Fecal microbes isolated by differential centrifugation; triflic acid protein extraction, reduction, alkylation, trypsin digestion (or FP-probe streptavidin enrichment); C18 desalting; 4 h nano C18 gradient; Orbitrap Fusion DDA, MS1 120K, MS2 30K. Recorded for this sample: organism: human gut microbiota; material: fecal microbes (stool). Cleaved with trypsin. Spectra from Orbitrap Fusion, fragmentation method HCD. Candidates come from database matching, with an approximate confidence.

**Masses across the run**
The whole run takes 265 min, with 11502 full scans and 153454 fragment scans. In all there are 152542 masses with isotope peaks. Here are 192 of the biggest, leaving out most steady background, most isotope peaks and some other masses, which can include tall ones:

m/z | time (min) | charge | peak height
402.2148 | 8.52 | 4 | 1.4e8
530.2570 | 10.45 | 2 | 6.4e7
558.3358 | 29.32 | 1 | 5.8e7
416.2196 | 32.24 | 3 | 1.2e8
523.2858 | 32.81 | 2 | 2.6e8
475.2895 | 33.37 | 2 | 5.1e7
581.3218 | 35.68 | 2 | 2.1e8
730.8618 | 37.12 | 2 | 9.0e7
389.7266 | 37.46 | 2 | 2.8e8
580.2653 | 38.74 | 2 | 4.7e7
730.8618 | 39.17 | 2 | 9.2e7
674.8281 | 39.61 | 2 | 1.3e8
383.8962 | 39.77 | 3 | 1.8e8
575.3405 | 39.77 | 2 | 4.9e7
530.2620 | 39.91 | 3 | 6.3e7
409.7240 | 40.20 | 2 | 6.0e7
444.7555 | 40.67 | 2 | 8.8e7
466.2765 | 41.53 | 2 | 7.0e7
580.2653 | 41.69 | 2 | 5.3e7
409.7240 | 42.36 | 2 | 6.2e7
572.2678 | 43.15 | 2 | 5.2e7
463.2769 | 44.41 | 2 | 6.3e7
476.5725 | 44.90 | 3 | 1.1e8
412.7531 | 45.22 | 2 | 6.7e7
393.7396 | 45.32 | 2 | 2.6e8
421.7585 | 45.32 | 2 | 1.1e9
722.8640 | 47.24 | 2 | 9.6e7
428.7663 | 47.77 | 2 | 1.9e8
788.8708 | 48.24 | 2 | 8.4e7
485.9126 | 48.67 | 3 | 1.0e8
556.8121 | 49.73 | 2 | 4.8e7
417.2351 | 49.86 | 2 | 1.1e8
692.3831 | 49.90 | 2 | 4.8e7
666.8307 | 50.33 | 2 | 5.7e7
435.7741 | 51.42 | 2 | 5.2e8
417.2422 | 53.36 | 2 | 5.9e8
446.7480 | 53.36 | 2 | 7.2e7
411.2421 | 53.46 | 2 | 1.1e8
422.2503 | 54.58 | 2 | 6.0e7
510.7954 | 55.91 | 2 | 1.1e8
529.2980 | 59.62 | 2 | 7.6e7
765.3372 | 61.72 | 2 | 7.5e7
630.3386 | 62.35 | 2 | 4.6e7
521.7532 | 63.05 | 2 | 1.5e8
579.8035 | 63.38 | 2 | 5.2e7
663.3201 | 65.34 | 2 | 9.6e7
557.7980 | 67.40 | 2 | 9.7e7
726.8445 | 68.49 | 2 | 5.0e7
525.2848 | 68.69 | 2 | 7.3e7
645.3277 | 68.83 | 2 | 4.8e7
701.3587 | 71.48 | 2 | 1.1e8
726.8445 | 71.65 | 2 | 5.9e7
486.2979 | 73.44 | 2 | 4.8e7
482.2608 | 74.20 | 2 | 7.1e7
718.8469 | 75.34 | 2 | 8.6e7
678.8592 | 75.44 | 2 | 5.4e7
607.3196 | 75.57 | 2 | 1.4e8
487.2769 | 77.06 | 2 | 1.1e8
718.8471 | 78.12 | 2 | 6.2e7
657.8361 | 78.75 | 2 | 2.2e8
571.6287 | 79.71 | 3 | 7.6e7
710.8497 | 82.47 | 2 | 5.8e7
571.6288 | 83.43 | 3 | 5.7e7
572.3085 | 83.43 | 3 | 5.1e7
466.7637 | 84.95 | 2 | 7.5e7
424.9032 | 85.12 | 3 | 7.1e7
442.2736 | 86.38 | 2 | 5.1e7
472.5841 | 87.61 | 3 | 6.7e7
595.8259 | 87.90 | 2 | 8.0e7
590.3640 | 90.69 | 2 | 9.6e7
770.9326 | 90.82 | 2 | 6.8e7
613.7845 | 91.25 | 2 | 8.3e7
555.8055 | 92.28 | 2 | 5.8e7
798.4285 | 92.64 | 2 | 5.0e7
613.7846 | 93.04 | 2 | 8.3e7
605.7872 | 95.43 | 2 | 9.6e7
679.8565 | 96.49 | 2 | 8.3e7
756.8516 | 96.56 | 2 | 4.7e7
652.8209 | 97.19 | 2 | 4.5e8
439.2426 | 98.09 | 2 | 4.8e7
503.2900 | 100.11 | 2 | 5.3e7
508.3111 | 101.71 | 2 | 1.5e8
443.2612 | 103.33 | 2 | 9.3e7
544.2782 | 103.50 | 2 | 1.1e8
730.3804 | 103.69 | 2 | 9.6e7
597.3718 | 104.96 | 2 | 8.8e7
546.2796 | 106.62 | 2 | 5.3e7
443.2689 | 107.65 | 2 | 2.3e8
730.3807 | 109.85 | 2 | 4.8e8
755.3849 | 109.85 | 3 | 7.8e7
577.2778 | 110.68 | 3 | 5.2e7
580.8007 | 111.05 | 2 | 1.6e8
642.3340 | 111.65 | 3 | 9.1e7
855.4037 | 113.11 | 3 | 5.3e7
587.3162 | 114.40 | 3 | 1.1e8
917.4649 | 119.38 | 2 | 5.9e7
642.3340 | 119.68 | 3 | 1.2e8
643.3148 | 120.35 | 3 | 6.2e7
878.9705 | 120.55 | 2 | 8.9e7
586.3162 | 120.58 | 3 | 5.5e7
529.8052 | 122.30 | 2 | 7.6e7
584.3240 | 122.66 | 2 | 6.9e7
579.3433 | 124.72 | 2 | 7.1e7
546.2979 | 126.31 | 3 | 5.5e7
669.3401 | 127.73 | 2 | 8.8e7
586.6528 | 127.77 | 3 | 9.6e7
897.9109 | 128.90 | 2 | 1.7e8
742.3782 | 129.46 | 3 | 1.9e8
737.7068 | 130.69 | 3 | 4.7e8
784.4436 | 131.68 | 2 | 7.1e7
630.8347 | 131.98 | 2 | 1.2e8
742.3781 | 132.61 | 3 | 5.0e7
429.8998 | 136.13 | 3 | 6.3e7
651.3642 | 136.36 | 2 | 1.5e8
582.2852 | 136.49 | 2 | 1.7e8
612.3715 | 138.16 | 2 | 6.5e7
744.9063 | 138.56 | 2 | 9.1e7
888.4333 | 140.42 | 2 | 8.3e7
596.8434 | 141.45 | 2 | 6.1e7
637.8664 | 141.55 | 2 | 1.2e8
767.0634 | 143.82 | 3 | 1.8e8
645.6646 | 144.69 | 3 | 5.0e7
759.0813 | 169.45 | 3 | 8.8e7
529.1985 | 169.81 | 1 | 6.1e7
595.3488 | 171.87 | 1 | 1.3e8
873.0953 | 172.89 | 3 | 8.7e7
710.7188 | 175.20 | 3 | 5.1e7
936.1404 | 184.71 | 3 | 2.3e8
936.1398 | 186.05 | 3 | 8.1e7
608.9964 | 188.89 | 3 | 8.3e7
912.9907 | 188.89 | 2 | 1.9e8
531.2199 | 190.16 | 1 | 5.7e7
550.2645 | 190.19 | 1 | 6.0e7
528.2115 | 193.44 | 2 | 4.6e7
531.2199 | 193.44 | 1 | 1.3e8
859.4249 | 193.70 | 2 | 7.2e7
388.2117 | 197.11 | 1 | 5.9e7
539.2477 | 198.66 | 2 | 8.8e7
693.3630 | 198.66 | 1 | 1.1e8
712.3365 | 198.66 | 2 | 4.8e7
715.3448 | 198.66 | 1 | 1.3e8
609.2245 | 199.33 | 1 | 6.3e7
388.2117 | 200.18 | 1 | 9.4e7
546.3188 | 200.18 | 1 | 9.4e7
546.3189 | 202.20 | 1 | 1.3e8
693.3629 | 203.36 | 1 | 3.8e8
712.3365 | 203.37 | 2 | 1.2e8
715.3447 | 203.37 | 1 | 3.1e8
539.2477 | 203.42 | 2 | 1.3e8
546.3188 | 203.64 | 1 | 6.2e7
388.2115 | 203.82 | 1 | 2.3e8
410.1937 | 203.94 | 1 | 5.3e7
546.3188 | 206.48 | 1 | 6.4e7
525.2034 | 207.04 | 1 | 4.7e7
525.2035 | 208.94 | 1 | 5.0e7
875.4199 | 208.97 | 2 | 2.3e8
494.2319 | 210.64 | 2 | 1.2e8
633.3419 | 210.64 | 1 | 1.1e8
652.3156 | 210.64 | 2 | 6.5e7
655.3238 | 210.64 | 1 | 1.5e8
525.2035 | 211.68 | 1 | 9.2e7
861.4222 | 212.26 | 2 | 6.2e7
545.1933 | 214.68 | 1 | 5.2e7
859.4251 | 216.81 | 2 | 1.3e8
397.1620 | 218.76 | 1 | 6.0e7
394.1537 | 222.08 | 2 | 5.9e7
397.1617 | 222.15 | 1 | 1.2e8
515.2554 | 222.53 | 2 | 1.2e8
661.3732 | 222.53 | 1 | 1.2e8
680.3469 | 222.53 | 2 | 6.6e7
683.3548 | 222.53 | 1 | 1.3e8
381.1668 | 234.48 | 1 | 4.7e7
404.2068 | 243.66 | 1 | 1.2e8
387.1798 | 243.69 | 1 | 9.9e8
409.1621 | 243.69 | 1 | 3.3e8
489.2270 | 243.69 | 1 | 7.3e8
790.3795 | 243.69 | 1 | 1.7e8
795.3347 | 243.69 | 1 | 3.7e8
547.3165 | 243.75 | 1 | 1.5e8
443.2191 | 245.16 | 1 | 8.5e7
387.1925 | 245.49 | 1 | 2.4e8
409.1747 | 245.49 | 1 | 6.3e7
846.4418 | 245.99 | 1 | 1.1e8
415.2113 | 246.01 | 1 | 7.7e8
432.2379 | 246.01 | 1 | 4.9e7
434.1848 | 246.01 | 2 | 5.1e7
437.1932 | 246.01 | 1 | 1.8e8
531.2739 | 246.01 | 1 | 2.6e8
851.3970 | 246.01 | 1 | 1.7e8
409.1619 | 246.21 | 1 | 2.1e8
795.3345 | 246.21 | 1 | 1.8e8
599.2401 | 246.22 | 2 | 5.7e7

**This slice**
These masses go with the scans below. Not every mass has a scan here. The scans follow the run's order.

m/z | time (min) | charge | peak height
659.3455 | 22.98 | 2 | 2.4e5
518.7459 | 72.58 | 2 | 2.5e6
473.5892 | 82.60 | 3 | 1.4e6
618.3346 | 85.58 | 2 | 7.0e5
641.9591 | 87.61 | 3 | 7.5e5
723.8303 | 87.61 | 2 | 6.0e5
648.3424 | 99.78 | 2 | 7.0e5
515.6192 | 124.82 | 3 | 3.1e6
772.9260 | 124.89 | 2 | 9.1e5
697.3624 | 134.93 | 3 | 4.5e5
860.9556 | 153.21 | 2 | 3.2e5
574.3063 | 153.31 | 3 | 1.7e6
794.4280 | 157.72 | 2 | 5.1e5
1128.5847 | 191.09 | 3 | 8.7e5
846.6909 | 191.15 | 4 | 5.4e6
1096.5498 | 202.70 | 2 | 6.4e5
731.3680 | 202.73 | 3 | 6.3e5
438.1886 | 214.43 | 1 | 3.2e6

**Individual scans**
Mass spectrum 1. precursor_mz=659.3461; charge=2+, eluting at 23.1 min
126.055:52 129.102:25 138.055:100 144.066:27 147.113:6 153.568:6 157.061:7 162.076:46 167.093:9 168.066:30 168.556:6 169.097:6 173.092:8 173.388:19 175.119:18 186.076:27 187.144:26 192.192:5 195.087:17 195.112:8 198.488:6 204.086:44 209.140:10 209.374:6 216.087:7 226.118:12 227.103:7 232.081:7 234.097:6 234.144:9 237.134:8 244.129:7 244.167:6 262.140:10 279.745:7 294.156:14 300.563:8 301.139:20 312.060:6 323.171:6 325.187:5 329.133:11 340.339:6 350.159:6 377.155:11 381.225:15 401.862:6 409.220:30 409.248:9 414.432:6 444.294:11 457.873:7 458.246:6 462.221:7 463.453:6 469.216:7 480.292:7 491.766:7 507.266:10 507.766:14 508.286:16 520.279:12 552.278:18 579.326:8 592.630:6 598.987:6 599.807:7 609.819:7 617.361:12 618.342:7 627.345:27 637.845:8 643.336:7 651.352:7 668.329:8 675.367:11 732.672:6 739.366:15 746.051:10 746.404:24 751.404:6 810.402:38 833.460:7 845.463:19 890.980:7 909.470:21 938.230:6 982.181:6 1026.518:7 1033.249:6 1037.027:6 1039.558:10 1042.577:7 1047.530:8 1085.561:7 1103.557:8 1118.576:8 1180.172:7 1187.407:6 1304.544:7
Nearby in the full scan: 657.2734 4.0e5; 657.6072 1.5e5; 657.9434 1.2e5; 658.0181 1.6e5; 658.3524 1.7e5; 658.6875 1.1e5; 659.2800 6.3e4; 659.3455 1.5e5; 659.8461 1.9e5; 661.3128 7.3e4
Best match: TIGHVAATVSM[+15.9949]SK
Confidence: confident
Peak annotations:
- 129.102: y1-H2O
- 147.113: y1
- 187.144: a2
- 234.144: y2
- 244.167: a3
- 381.225: a4
- 409.220: b4
- 480.292: a5
- 508.286: b5
- 520.279: y11-CH4SO++
- 552.278: y11++
- 579.326: b6
- 627.345: precursor-CH4SO++
- 668.329: y6
- 675.367: y7-CH4SO
- 739.366: y7
- 746.404: y8-CH4SO
- 751.404: b8
- 810.402: y8
- 909.470: y9
- 1039.558: y11-CH4SO
- 1103.557: y11

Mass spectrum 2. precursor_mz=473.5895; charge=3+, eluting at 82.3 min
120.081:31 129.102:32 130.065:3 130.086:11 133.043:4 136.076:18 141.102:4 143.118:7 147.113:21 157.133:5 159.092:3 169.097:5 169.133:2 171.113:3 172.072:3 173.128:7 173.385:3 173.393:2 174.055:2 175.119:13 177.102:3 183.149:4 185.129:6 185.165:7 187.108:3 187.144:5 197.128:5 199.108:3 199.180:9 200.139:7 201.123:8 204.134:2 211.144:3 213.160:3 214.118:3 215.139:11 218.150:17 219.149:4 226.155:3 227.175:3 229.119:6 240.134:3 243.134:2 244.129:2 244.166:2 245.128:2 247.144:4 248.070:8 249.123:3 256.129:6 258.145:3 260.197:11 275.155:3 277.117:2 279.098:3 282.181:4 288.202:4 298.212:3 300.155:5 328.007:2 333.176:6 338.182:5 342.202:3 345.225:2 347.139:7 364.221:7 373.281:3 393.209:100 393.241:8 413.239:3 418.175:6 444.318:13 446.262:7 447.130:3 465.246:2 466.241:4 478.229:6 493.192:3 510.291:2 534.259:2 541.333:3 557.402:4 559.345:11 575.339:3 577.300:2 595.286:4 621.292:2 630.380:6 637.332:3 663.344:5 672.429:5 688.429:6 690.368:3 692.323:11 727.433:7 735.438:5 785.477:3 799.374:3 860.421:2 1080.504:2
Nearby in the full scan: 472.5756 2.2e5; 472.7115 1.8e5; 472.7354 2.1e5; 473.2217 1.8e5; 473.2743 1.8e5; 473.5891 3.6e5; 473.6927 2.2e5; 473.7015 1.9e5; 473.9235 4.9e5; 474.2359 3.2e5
Best match: AKYDVDPALLDAK
Confidence: confident
Peak annotations:
- 129.102: y1-H2O
- 130.086: y1-NH3
- 136.076: imm. Y
- 147.113: y1
- 200.139: b2
- 201.123: y2-NH3
- 218.150: y2
- 282.181: internal PAL
- 298.212: internal ALL
- 300.155: internal LDA
- 333.176: y3
- 342.202: internal LLD
- 364.221: y7++
- 413.239: internal ALLD
- 446.262: y4
- 478.229: b4
- 493.192: internal YDVD
- 510.291: internal PALLD
- 541.333: y5-H2O
- 559.345: y5
- 577.300: b5
- 630.380: y6
- 692.323: b6
- 727.433: y7
- 860.421: b8

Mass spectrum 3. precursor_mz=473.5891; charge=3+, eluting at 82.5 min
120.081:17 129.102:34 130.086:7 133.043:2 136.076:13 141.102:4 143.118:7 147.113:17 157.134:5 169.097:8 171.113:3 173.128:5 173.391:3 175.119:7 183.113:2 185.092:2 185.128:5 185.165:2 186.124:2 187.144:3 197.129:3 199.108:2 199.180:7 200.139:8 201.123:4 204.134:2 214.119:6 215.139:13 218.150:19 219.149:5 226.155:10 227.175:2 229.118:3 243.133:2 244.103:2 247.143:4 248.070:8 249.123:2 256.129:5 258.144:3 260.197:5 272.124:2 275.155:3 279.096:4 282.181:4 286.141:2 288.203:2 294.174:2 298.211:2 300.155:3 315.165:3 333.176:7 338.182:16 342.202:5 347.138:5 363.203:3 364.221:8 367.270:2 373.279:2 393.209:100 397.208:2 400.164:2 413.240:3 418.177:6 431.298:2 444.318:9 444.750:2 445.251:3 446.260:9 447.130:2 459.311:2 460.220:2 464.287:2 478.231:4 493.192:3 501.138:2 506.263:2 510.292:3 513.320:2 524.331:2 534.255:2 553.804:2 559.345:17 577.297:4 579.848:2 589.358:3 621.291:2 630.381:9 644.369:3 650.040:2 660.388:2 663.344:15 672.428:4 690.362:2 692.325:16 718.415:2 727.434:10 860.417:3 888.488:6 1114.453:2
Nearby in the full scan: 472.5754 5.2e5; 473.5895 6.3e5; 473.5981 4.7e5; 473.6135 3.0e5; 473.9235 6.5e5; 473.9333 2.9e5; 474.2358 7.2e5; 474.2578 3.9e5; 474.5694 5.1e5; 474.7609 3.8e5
Same precursor as scan 2 and at about the same time. The peaks in common include that scan's y1, y2, y3, y4, y5, y6, y7 and y7++.
Best match: AKYDVDPALLDAK
Confidence: confident
Peak annotations:
- 129.102: y1-H2O
- 130.086: y1-NH3
- 136.076: imm. Y
- 147.113: y1
- 183.113: b2-NH3
- 200.139: b2
- 201.123: y2-NH3
- 218.150: y2
- 282.181: internal PAL
- 298.211: internal ALL
- 300.155: internal LDA
- 315.165: y3-H2O
- 333.176: y3
- 342.202: internal LLD
- 363.203: b3
- 364.221: y7++
- 397.208: internal DPAL
- 413.240: internal ALLD
- 446.260: y4
- 460.220: b4-H2O
- 478.231: b4
- 493.192: internal YDVD
- 506.263: internal KYDV
- 510.292: internal PALLD
- 559.345: y5
- 577.297: b5
- 630.381: y6
- 692.325: b6
- 727.434: y7
- 860.417: b8

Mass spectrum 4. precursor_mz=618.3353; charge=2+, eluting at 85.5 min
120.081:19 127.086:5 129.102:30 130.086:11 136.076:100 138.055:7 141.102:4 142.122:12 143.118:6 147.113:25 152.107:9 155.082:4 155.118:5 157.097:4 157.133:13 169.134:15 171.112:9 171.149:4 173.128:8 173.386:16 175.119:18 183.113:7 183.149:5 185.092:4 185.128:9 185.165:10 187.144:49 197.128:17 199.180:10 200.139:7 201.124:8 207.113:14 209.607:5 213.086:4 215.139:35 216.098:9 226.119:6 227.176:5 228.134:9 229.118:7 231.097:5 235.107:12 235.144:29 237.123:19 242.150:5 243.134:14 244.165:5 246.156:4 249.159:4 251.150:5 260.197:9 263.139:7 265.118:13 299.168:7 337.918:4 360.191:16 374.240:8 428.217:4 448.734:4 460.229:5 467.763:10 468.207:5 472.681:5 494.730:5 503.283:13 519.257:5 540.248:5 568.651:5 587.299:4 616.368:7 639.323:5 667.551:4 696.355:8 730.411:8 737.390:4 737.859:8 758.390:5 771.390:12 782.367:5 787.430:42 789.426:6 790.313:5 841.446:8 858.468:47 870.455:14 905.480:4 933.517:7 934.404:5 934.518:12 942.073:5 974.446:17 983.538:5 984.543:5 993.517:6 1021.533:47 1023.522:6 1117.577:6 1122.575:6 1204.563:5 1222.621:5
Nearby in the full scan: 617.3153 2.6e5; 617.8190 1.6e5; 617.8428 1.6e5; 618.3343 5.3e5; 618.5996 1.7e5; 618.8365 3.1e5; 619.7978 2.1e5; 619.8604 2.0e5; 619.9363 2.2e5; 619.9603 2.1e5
Best match: LTYAGNLENLK
Confidence: possible
Next best: LTYAGNLENIK - possible
Peak annotations, taking the likeliest candidate:
- 129.102: y1-H2O
- 130.086: y1-NH3
- 136.076: imm. Y
- 147.113: y1
- 187.144: a2
- 197.128: b2-H2O
- 200.139: internal NL-CO
- 207.113: internal YA-CO
- 215.139: b2
- 228.134: internal NL
- 235.107: internal YA
- 237.123: internal TY-CO
- 243.134: internal LE
- 260.197: y2
- 265.118: internal TY
- 360.191: b3-H2O
- 374.240: y3
- 503.283: y4
- 616.368: y5
- 730.411: y6
- 787.430: y7
- 841.446: y8-NH3
- 858.468: y8
- 1021.533: y9
- 1122.575: y10
Likely interfering peptide: KPIASM[+15.9949]NLLVSSHVWR/3 at m/z 618.67, with y1 175.119, b7 758.390, y6 771.390, y7 870.455, y8 983.538

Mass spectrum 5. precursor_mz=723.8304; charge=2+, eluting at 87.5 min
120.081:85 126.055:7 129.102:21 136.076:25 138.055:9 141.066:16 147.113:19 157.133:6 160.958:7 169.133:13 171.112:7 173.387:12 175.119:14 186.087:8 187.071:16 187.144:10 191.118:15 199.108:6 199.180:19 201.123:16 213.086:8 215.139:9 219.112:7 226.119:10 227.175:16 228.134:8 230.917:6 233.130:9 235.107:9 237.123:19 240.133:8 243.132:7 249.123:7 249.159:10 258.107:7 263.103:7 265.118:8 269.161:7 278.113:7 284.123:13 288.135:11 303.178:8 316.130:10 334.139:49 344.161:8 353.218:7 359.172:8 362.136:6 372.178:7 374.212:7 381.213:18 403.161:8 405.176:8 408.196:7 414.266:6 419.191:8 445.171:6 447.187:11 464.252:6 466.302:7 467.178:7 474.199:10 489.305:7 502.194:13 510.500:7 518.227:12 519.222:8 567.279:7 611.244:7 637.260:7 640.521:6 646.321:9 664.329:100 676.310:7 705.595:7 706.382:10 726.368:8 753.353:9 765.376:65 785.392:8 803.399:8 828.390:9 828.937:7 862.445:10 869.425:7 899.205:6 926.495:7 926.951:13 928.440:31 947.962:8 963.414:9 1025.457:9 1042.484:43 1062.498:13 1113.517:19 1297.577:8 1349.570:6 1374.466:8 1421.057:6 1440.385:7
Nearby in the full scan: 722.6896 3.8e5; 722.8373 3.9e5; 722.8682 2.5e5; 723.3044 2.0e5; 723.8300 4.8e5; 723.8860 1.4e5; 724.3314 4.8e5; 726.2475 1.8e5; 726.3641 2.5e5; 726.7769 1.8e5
Best match: ADFANYTPGEYAK
Confidence: confident
Peak annotations:
- 120.081: imm. F
- 129.102: y1-H2O
- 136.076: imm. Y
- 147.113: y1
- 171.112: internal TP-CO
- 186.087: internal AN
- 187.071: b2
- 191.118: internal FA-CO
- 199.108: internal TP
- 201.123: y2-NH3
- 219.112: internal FA
- 235.107: internal YA
- 237.123: internal YT-CO
- 263.103: internal DF
- 265.118: internal YT
- 278.113: internal NY
- 284.123: internal PGE
- 316.130: b3-H2O
- 334.139: b3
- 381.213: y3
- 405.176: b4
- 419.191: internal YTPG
- 447.187: internal PGEY
- 502.194: b5-NH3
- 518.227: internal PGEYA
- 519.222: b5
- 567.279: y5
- 646.321: y6-H2O
- 664.329: y6
- 765.376: y7
- 928.440: y8
- 1025.457: y9-NH3
- 1042.484: y9
- 1113.517: y10

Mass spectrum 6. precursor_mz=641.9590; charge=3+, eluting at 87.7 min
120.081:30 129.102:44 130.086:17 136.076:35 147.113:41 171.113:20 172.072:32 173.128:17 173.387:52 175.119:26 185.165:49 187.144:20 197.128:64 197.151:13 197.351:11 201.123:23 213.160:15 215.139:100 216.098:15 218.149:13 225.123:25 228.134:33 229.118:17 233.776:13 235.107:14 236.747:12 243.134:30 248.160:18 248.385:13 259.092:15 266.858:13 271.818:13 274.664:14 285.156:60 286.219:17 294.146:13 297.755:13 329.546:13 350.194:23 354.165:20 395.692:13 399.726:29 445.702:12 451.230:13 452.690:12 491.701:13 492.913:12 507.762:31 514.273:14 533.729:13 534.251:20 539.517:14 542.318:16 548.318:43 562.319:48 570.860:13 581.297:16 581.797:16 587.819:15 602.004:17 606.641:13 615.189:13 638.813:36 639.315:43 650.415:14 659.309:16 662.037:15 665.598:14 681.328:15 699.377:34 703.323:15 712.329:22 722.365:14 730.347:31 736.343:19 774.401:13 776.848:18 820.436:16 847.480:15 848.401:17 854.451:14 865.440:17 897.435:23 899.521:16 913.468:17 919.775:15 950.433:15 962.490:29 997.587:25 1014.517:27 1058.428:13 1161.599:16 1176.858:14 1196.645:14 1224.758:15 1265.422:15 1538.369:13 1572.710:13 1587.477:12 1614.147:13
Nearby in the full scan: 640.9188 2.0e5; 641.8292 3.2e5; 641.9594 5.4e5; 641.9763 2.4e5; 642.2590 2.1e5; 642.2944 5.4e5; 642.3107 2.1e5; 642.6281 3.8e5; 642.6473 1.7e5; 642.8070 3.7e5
Best match: ELEEM[+15.9949]DFTDVHGSGLTK
Confidence: confident
Peak annotations:
- 120.081: imm. F
- 129.102: y1-H2O
- 130.086: y1-NH3
- 147.113: y1
- 201.123: y4-NH3++
- 215.139: a2
- 225.123: b2-H2O
- 243.134: b2
- 248.160: y2
- 350.194: y7++
- 354.165: b3-H2O
- 399.726: y8++
- 507.762: y10++
- 562.319: y6
- 581.297: y11++
- 581.797: y11++ isotope
- 638.813: y12++
- 639.315: y12++ isotope
- 699.377: y7
- 703.323: y13-H2O++
- 712.329: y13++
- 776.848: y14++
- 913.468: y9
- 1014.517: y10
- 1161.599: y11

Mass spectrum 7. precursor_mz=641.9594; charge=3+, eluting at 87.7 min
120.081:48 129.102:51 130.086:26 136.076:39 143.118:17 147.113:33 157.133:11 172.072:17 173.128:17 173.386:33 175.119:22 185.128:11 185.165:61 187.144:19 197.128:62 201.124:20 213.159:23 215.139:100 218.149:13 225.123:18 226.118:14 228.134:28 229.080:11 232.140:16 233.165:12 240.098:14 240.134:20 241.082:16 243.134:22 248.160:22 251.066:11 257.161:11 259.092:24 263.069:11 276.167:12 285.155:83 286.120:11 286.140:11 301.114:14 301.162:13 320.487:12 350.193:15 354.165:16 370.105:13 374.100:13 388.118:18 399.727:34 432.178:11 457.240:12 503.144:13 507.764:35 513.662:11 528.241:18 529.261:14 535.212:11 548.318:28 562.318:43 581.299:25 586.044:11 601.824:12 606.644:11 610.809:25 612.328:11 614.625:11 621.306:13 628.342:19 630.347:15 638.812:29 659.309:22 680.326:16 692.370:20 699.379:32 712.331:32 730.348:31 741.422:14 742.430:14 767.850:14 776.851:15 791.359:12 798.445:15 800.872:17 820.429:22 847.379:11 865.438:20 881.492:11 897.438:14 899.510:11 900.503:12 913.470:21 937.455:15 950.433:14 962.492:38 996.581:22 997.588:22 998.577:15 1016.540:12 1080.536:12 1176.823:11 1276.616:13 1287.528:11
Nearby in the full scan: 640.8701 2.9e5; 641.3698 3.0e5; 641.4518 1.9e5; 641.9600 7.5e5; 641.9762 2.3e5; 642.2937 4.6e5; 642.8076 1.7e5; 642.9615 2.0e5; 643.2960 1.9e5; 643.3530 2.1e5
Same precursor as scan 6 and at about the same time. Recurring here: that scan's y7++, y8++, y9, y10++, y11++, y12++, y13++ and y14++.
Best match: ELEEM[+15.9949]DFTDVHGSGLTK
Confidence: confident
Peak annotations:
- 120.081: imm. F
- 129.102: y1-H2O
- 130.086: y1-NH3
- 147.113: y1
- 201.124: y4-NH3++
- 215.139: a2
- 225.123: b2-H2O
- 243.134: b2
- 248.160: y2
- 350.193: y7++
- 354.165: b3-H2O
- 399.727: y8++
- 457.240: y9++
- 507.764: y10++
- 562.318: y6
- 581.299: y11++
- 638.812: y12++
- 680.326: y13-CH4SO++
- 699.379: y7
- 712.331: y13++
- 767.850: y14-H2O++
- 776.851: y14++
- 798.445: y8
- 913.470: y9
- 1276.616: y12

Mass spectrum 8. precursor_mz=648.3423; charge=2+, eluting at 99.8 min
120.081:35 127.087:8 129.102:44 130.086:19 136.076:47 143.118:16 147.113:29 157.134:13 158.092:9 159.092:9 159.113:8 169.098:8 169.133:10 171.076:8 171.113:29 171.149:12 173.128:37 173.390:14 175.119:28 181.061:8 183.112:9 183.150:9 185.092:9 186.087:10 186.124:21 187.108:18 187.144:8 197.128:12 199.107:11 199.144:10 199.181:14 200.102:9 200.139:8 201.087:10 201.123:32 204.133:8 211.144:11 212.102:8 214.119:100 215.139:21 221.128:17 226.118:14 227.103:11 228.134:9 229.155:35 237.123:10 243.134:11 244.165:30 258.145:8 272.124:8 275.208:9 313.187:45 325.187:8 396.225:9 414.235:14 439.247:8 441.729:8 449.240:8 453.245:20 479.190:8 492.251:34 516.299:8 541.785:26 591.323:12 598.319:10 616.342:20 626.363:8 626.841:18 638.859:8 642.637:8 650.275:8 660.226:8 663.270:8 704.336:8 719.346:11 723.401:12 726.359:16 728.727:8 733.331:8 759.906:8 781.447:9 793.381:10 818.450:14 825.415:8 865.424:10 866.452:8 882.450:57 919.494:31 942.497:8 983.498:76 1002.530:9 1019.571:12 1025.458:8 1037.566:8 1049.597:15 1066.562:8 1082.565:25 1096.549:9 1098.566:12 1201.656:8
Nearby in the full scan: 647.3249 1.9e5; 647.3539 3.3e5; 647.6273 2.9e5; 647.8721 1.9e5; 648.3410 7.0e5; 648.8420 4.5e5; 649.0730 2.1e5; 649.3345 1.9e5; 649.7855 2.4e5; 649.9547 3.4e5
Best match: [+43.0058]-AVVTGVEM[+15.9949]FRK
Confidence: probable
Peak annotations:
- 120.081: imm. F
- 129.102: y1-H2O
- 130.086: y1-NH3
- 147.113: y1
- 186.124: a2
- 214.119: b2
- 258.145: internal VTG
- 313.187: b3
- 396.225: b4-H2O
- 414.235: b4
- 441.729: y7++
- 453.245: b5-H2O
- 492.251: y8++
- 541.785: y9++
- 591.323: y10++
- 616.342: precursor-CH4SO++
- 726.359: y5
- 818.450: y7-CH4SO
- 865.424: y7-NH3
- 882.450: y7
- 919.494: y8-CH4SO
- 983.498: y8
- 1082.565: y9

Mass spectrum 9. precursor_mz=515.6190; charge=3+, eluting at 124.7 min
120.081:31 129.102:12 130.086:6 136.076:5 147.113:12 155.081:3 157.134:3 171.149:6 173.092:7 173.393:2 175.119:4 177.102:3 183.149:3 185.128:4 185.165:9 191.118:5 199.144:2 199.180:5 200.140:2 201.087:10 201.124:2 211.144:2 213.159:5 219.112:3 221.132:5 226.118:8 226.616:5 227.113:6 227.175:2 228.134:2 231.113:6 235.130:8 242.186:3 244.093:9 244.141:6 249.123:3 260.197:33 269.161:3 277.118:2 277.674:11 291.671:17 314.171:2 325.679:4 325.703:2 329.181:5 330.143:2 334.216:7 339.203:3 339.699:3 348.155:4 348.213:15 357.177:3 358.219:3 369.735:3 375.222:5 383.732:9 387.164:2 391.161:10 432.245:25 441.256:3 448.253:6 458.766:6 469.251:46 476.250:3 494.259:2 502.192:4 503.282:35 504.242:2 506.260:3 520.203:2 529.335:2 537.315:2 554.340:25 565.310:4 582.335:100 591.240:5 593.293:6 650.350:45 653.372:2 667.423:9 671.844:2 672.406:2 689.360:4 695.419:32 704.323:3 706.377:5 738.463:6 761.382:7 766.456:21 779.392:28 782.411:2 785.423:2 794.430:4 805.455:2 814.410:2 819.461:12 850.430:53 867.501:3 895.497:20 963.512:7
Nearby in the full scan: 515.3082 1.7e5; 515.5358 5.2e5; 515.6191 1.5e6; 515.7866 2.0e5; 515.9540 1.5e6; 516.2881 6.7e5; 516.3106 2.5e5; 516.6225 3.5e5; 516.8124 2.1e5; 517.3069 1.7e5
Best match: SRPQLLAEFAGDIK
Confidence: confident
Peak annotations:
- 120.081: imm. F
- 129.102: y1-H2O
- 130.086: y1-NH3
- 147.113: y1
- 157.134: internal LA-CO
- 173.092: internal AE-CO
- 185.128: internal LA
- 191.118: internal FA-CO
- 199.180: internal LL-CO
- 201.087: internal AE
- 219.112: internal FA
- 226.118: internal PQ
- 226.616: b4-NH3++
- 227.113: b2-NH3
- 227.175: internal LL
- 235.130: b4++
- 242.186: y2-H2O
- 244.093: internal AGD
- 244.141: b2
- 249.123: internal EF-CO
- 260.197: y2
- 277.118: internal EF
- 291.671: b5++
- 314.171: internal LAE
- 325.679: y6++
- 330.143: internal AEF-H2O
- 339.203: internal PQL
- 339.699: b6-NH3++
- 348.155: internal AEF
- 348.213: b6++
- 357.177: internal AGDI
- 375.222: y3
- 383.732: b7++
- 391.161: internal FAGD
- 432.245: y4
- 441.256: a4
- 448.253: b8++
- 469.251: b4
- 503.282: y5
- 554.340: a5
- 565.310: b5-NH3
- 582.335: b5
- 650.350: y6
- 667.423: a6
- 695.419: b6
- 738.463: a7
- 761.382: y7-H2O
- 766.456: b7
- 779.392: y7
- 850.430: y8
- 867.501: a8
- 895.497: b8
- 963.512: y9

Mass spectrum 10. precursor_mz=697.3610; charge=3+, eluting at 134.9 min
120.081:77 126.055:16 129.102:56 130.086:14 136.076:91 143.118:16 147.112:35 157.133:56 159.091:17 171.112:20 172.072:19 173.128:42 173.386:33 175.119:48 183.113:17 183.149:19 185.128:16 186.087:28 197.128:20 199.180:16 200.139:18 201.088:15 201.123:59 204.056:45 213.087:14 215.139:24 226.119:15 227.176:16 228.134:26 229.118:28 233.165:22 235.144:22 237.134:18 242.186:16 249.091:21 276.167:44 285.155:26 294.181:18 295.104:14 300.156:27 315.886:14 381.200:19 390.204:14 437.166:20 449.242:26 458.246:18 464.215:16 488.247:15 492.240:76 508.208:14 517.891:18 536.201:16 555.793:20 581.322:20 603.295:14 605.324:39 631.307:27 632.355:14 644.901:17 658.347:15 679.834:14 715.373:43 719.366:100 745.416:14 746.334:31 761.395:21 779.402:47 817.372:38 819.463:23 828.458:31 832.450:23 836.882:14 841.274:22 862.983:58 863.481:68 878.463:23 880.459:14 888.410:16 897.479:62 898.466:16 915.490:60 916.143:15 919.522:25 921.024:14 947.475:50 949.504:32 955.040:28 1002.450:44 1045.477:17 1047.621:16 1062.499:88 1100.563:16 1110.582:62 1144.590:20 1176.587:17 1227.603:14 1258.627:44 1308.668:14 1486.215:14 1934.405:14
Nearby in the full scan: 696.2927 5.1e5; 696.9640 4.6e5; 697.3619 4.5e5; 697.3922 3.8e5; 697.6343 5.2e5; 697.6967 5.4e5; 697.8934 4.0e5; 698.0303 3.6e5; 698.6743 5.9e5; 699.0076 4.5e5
Best match: KGSGASLGGLSIDDINLSETR
Confidence: confident
Peak annotations:
- 175.119: y1
- 228.134: internal LGG
- 276.167: y2
- 449.242: b11-H2O++
- 458.246: b11++
- 488.247: b6
- 492.240: y4
- 605.324: y5
- 658.347: b8
- 679.834: y12-NH3++
- 715.373: b9
- 719.366: y6
- 828.458: b10
- 832.450: y7
- 897.479: b11-H2O
- 898.466: b11-NH3
- 915.490: b11
- 947.475: y8
- 1045.477: y9-NH3
- 1062.499: y9
- 1258.627: b14

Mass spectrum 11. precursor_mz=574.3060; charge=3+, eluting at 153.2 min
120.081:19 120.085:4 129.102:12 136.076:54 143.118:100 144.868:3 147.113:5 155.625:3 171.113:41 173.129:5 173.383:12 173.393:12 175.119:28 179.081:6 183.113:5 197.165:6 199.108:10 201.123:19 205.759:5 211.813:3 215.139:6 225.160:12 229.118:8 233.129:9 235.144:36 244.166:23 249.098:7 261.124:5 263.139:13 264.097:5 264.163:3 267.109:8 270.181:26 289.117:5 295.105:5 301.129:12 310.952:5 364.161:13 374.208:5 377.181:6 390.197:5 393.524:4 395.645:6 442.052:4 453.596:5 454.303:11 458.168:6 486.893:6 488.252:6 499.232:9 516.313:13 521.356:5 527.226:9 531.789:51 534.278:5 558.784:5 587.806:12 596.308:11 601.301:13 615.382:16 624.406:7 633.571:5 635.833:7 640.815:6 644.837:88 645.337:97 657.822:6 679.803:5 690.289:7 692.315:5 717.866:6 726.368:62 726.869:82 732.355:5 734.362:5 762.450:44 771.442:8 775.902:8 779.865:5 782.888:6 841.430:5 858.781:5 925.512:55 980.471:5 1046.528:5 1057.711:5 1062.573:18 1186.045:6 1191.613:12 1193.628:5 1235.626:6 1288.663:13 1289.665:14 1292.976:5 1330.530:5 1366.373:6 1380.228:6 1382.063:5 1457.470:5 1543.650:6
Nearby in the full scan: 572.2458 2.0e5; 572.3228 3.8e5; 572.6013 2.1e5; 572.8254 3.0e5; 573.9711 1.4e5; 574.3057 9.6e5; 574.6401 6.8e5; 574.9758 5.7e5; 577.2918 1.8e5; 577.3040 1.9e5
Best match: GLVYPEHYFVEVLR
Confidence: confident
Peak annotations:
- 120.081: imm. F
- 136.076: imm. Y
- 143.118: a2
- 171.113: b2
- 175.119: y1
- 201.123: internal VE-CO
- 229.118: internal VE
- 233.129: internal YP-CO
- 235.144: internal VY-CO
- 249.098: internal EH-H2O
- 261.124: internal YP
- 263.139: internal VY
- 267.109: internal EH
- 270.181: b3
- 301.129: internal HY
- 364.161: internal PEH
- 516.313: y4
- 527.226: internal YPEH
- 531.789: y8++
- 596.308: y9++
- 615.382: y5
- 635.833: y10-H2O++
- 644.837: y10++
- 645.337: y10++ isotope
- 726.368: y11++
- 726.869: y11++ isotope
- 762.450: y6
- 775.902: y12++
- 925.512: y7
- 1062.573: y8
- 1191.613: y9
- 1288.663: y10
- 1289.665: y10 isotope

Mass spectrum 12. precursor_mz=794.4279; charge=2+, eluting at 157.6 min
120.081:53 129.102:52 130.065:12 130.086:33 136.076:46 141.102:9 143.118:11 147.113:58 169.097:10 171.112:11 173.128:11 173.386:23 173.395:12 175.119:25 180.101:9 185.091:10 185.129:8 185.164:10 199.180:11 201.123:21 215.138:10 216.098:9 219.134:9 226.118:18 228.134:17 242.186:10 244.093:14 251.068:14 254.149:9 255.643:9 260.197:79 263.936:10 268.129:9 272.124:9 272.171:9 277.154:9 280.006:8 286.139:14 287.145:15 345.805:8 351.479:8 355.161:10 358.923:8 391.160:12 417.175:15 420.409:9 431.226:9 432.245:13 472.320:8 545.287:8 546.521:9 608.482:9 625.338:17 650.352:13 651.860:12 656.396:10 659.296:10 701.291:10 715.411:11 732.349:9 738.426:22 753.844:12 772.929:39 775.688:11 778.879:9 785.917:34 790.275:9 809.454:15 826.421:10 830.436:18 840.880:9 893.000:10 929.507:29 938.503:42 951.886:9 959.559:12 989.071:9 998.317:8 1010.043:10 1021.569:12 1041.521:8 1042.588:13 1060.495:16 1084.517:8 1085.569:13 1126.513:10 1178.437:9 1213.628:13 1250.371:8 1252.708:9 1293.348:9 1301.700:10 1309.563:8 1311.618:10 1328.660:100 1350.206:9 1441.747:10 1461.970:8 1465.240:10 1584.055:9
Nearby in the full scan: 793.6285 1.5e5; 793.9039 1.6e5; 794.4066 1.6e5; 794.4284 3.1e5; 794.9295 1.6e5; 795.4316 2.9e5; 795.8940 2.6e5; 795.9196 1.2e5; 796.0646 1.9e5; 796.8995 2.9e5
Relative to scan 9, the neutral mass is about 43.01 Da heavier. Recurring here: that scan's y1, y2, y4 and y6. Moved by the same mass: that scan's b2 to 287.145, b5 to 625.338, b6 to 738.426, b7 to 809.454, b8 to 938.503.
Best match: [+43.0058]-SRPQLLAEFAGDIK
Confidence: possible
Peak annotations:
- 120.081: imm. F
- 129.102: y1-H2O
- 130.086: y1-NH3
- 147.113: y1
- 242.186: y2-H2O
- 244.093: internal AGD
- 260.197: y2
- 286.139: internal GDI
- 287.145: b2
- 391.160: internal FAGD
- 432.245: y4
- 625.338: b5
- 650.352: y6
- 738.426: b6
- 785.917: precursor-NH3++
- 809.454: b7
- 938.503: b8
- 1085.569: b9
- 1213.628: b11
- 1301.700: y12
- 1311.618: b12-NH3
- 1328.660: b12
- 1441.747: b13

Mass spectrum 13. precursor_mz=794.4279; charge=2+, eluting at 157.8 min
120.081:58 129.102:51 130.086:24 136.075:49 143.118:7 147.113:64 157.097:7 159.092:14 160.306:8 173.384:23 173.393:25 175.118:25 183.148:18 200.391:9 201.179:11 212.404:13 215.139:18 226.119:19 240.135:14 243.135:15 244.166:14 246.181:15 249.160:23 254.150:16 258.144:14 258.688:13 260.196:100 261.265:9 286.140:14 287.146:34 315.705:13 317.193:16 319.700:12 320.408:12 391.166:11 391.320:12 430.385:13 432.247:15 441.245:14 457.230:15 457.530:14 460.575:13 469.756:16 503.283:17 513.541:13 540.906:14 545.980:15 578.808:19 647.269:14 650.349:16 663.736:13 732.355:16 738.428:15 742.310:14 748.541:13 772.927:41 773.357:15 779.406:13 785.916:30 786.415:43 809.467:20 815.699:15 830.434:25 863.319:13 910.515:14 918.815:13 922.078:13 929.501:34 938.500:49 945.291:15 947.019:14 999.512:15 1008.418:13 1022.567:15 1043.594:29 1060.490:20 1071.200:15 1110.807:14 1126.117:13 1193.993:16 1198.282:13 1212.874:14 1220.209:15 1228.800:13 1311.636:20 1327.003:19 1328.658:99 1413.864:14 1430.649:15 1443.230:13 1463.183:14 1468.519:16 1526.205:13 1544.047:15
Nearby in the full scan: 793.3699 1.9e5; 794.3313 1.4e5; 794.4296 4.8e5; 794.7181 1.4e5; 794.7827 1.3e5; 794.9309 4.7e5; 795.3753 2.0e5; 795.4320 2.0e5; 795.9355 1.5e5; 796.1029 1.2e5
Relative to scan 9, the neutral mass is about 43.01 Da heavier. Recurring here: scan 9's y1, y2, y4, y5 and y6. Shifted by that mass, divided by the ion's charge: that scan's b2 to 287.146, b6 to 738.428, b7 to 809.467, b8 to 938.500, b8++ to 469.756.
Best match: [+43.0058]-SRPQLLAEFAGDIK
Confidence: possible
Peak annotations:
- 120.081: imm. F
- 129.102: y1-H2O
- 130.086: y1-NH3
- 147.113: y1
- 260.196: y2
- 286.140: internal GDI
- 287.146: b2
- 432.247: y4
- 469.756: b8++
- 503.283: y5
- 578.808: b10++
- 650.349: y6
- 738.428: b6
- 785.916: precursor-NH3++
- 786.415: precursor-NH3++ isotope
- 809.467: b7
- 910.515: a8
- 938.500: b8
- 1311.636: b12-NH3
- 1328.658: b12

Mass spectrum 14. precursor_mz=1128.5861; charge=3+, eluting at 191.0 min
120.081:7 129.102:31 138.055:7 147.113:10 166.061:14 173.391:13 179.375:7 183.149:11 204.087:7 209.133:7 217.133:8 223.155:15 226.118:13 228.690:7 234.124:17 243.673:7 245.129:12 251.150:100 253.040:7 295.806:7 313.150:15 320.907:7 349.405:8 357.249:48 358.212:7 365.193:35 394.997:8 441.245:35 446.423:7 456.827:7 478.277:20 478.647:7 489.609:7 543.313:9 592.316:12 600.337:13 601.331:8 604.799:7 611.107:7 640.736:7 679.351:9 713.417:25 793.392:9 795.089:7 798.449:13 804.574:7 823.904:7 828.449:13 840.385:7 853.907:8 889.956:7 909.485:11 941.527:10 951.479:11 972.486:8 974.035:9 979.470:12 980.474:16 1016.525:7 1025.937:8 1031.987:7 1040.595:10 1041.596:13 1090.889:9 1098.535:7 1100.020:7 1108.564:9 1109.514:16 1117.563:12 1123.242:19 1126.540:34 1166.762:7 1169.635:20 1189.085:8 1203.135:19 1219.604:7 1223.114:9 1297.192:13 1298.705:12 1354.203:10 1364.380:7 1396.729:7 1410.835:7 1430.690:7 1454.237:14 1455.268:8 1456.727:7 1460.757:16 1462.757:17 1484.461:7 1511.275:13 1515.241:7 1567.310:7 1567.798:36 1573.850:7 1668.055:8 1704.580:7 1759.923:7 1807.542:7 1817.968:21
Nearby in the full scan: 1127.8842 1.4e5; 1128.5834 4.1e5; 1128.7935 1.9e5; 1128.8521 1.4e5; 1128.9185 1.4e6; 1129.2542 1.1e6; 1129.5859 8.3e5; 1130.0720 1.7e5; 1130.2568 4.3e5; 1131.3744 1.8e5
Best match: LHNLNSNWFPAGSKPFIYQEVIDLGGEPIK
Confidence: confident
Peak annotations:
- 120.081: imm. F
- 129.102: y1-H2O
- 147.113: y1
- 217.133: internal FP-CO
- 223.155: a2
- 226.118: internal PAG
- 245.129: internal FP
- 251.150: b2
- 313.150: internal PAGS
- 357.249: y3
- 358.212: internal PFI
- 365.193: b3
- 441.245: internal PAGSK
- 478.277: b4
- 543.313: y5
- 592.316: b5
- 600.337: y6
- 679.351: b6
- 713.417: y7
- 793.392: b7
- 823.904: b15-NH3++
- 828.449: y8
- 909.485: y16++
- 941.527: y9
- 951.479: a8
- 979.470: b8
- 1040.595: y10
- 1041.596: y10 isotope
- 1090.889: y29+++
- 1109.514: b9-NH3
- 1126.540: b9
- 1169.635: y11
- 1203.135: y22++
- 1396.729: y25++
- 1460.757: y13
- 1567.310: y28++
- 1573.850: y14
- 1817.968: y16

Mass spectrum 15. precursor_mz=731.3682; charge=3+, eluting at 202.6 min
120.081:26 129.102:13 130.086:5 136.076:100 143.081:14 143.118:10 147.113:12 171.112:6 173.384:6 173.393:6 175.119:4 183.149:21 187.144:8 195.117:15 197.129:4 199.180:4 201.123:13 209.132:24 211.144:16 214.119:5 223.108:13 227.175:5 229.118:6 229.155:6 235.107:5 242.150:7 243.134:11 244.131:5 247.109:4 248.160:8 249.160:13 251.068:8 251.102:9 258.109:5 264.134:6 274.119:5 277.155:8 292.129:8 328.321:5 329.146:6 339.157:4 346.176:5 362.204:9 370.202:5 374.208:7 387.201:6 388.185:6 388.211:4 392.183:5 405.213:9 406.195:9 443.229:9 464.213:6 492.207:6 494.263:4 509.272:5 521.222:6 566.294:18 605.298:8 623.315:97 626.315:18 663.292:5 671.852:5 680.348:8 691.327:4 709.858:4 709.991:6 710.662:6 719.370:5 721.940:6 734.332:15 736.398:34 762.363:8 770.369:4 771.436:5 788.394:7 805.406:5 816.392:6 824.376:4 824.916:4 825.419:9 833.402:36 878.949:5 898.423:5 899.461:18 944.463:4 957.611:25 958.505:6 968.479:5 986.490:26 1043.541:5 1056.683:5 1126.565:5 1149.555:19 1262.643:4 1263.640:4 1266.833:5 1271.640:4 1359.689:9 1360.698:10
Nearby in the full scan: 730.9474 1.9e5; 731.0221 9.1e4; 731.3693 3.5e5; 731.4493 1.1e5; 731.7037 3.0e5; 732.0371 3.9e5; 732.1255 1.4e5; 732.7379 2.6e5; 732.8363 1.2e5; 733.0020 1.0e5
Best match: AAADYLEVPLYSYLGGFNTK
Confidence: confident
Peak annotations:
- 120.081: imm. F
- 129.102: y1-H2O
- 130.086: y1-NH3
- 136.076: imm. Y
- 143.081: b2
- 143.118: internal LG-CO
- 147.113: y1
- 171.112: internal LG
- 183.149: internal PL-CO
- 197.129: internal VP
- 201.123: internal EV-CO
- 211.144: internal PL
- 214.119: b3
- 223.108: internal YS-CO
- 229.118: internal EV
- 243.134: internal LE
- 248.160: y2
- 249.160: internal YL-CO
- 251.102: internal YS
- 258.109: internal AAD
- 277.155: internal YL
- 329.146: b4
- 362.204: y3
- 374.208: internal PLY
- 388.185: internal YLE-H2O
- 392.183: internal DYL
- 406.195: internal YLE
- 464.213: a5
- 492.207: b5
- 509.272: y4
- 521.222: internal DYLE
- 566.294: y5
- 605.298: b6
- 623.315: y6
- 680.348: y12++
- 719.370: y7-NH3
- 734.332: b7
- 736.398: y7
- 805.406: a8
- 833.402: b8
- 899.461: y8
- 968.479: y9-H2O
- 986.490: y9
- 1043.541: b10
- 1149.555: y10
- 1262.643: y11
- 1263.640: y11 isotope
- 1359.689: y12
- 1360.698: y12 isotope

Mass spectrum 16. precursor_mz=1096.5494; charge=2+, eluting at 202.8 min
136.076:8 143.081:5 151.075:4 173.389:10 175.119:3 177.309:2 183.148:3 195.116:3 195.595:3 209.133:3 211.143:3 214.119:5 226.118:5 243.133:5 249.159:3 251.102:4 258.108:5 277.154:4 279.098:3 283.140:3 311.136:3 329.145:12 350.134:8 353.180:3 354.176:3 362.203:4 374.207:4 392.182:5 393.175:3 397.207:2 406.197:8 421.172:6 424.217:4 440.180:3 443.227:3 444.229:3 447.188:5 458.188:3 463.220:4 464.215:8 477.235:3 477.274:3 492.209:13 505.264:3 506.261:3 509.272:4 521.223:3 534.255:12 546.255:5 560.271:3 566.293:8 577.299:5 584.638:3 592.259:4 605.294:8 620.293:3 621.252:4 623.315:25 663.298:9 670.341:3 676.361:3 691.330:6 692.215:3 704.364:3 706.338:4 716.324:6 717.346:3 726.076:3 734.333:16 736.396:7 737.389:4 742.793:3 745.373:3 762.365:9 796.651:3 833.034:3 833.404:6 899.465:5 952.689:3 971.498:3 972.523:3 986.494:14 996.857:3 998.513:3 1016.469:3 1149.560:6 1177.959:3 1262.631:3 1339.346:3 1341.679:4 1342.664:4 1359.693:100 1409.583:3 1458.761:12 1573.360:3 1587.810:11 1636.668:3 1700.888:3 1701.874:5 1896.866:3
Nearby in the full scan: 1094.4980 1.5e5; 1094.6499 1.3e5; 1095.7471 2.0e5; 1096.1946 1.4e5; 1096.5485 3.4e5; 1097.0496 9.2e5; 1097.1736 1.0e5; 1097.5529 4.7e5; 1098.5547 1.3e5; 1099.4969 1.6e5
The same neutral mass as scan 15, at another charge and at about the same time. The peaks in common include scan 15's y5, y6, y7, y8, y9, y10, y11 and y12.
Best match: AAADYLEVPLYSYLGGFNTK
Confidence: confident
Peak annotations:
- 136.076: imm. Y
- 143.081: b2
- 183.148: internal PL-CO
- 211.143: internal PL
- 214.119: b3
- 243.133: internal LE
- 249.159: internal YL-CO
- 251.102: internal YS
- 258.108: internal AAD
- 277.154: internal YL
- 279.098: internal DY
- 311.136: b4-H2O
- 329.145: b4
- 350.134: internal ADY
- 362.203: y3
- 374.207: internal PLY
- 392.182: internal DYL
- 406.197: internal YLE
- 421.172: internal AADY
- 463.220: internal ADYL
- 464.215: a5
- 492.209: b5
- 505.264: internal YLEV
- 509.272: y4
- 521.223: internal DYLE
- 566.293: y5
- 577.299: a6
- 605.294: b6
- 623.315: y6
- 706.338: a7
- 716.324: b7-H2O
- 734.333: b7
- 736.396: y7
- 737.389: internal PLYSYL
- 833.404: b8
- 899.465: y8
- 986.494: y9
- 1149.560: y10
- 1262.631: y11
- 1341.679: y12-H2O
- 1342.664: y12-NH3
- 1359.693: y12
- 1458.761: y13
- 1587.810: y14
- 1700.888: y15

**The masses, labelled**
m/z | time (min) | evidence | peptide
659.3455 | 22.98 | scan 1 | TIGHVAATVSM[+15.9949]SK
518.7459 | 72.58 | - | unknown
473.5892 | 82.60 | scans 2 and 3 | AKYDVDPALLDAK
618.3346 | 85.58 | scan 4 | LTYAGNLENLK (I or L uncertain)
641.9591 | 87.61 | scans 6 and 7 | ELEEM[+15.9949]DFTDVHGSGLTK
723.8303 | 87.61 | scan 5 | ADFANYTPGEYAK
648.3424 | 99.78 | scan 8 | [+43.0058]-AVVTGVEM[+15.9949]FRK
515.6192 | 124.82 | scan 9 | SRPQLLAEFAGDIK
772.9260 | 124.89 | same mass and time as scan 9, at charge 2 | SRPQLLAEFAGDIK
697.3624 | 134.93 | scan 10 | KGSGASLGGLSIDDINLSETR
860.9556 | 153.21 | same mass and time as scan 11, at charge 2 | GLVYPEHYFVEVLR
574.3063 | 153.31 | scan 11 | GLVYPEHYFVEVLR
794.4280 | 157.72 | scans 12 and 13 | [+43.0058]-SRPQLLAEFAGDIK (uncertain)
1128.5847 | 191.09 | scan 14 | LHNLNSNWFPAGSKPFIYQEVIDLGGEPIK
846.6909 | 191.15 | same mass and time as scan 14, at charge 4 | LHNLNSNWFPAGSKPFIYQEVIDLGGEPIK
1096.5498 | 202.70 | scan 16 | AAADYLEVPLYSYLGGFNTK
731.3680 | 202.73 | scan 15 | AAADYLEVPLYSYLGGFNTK
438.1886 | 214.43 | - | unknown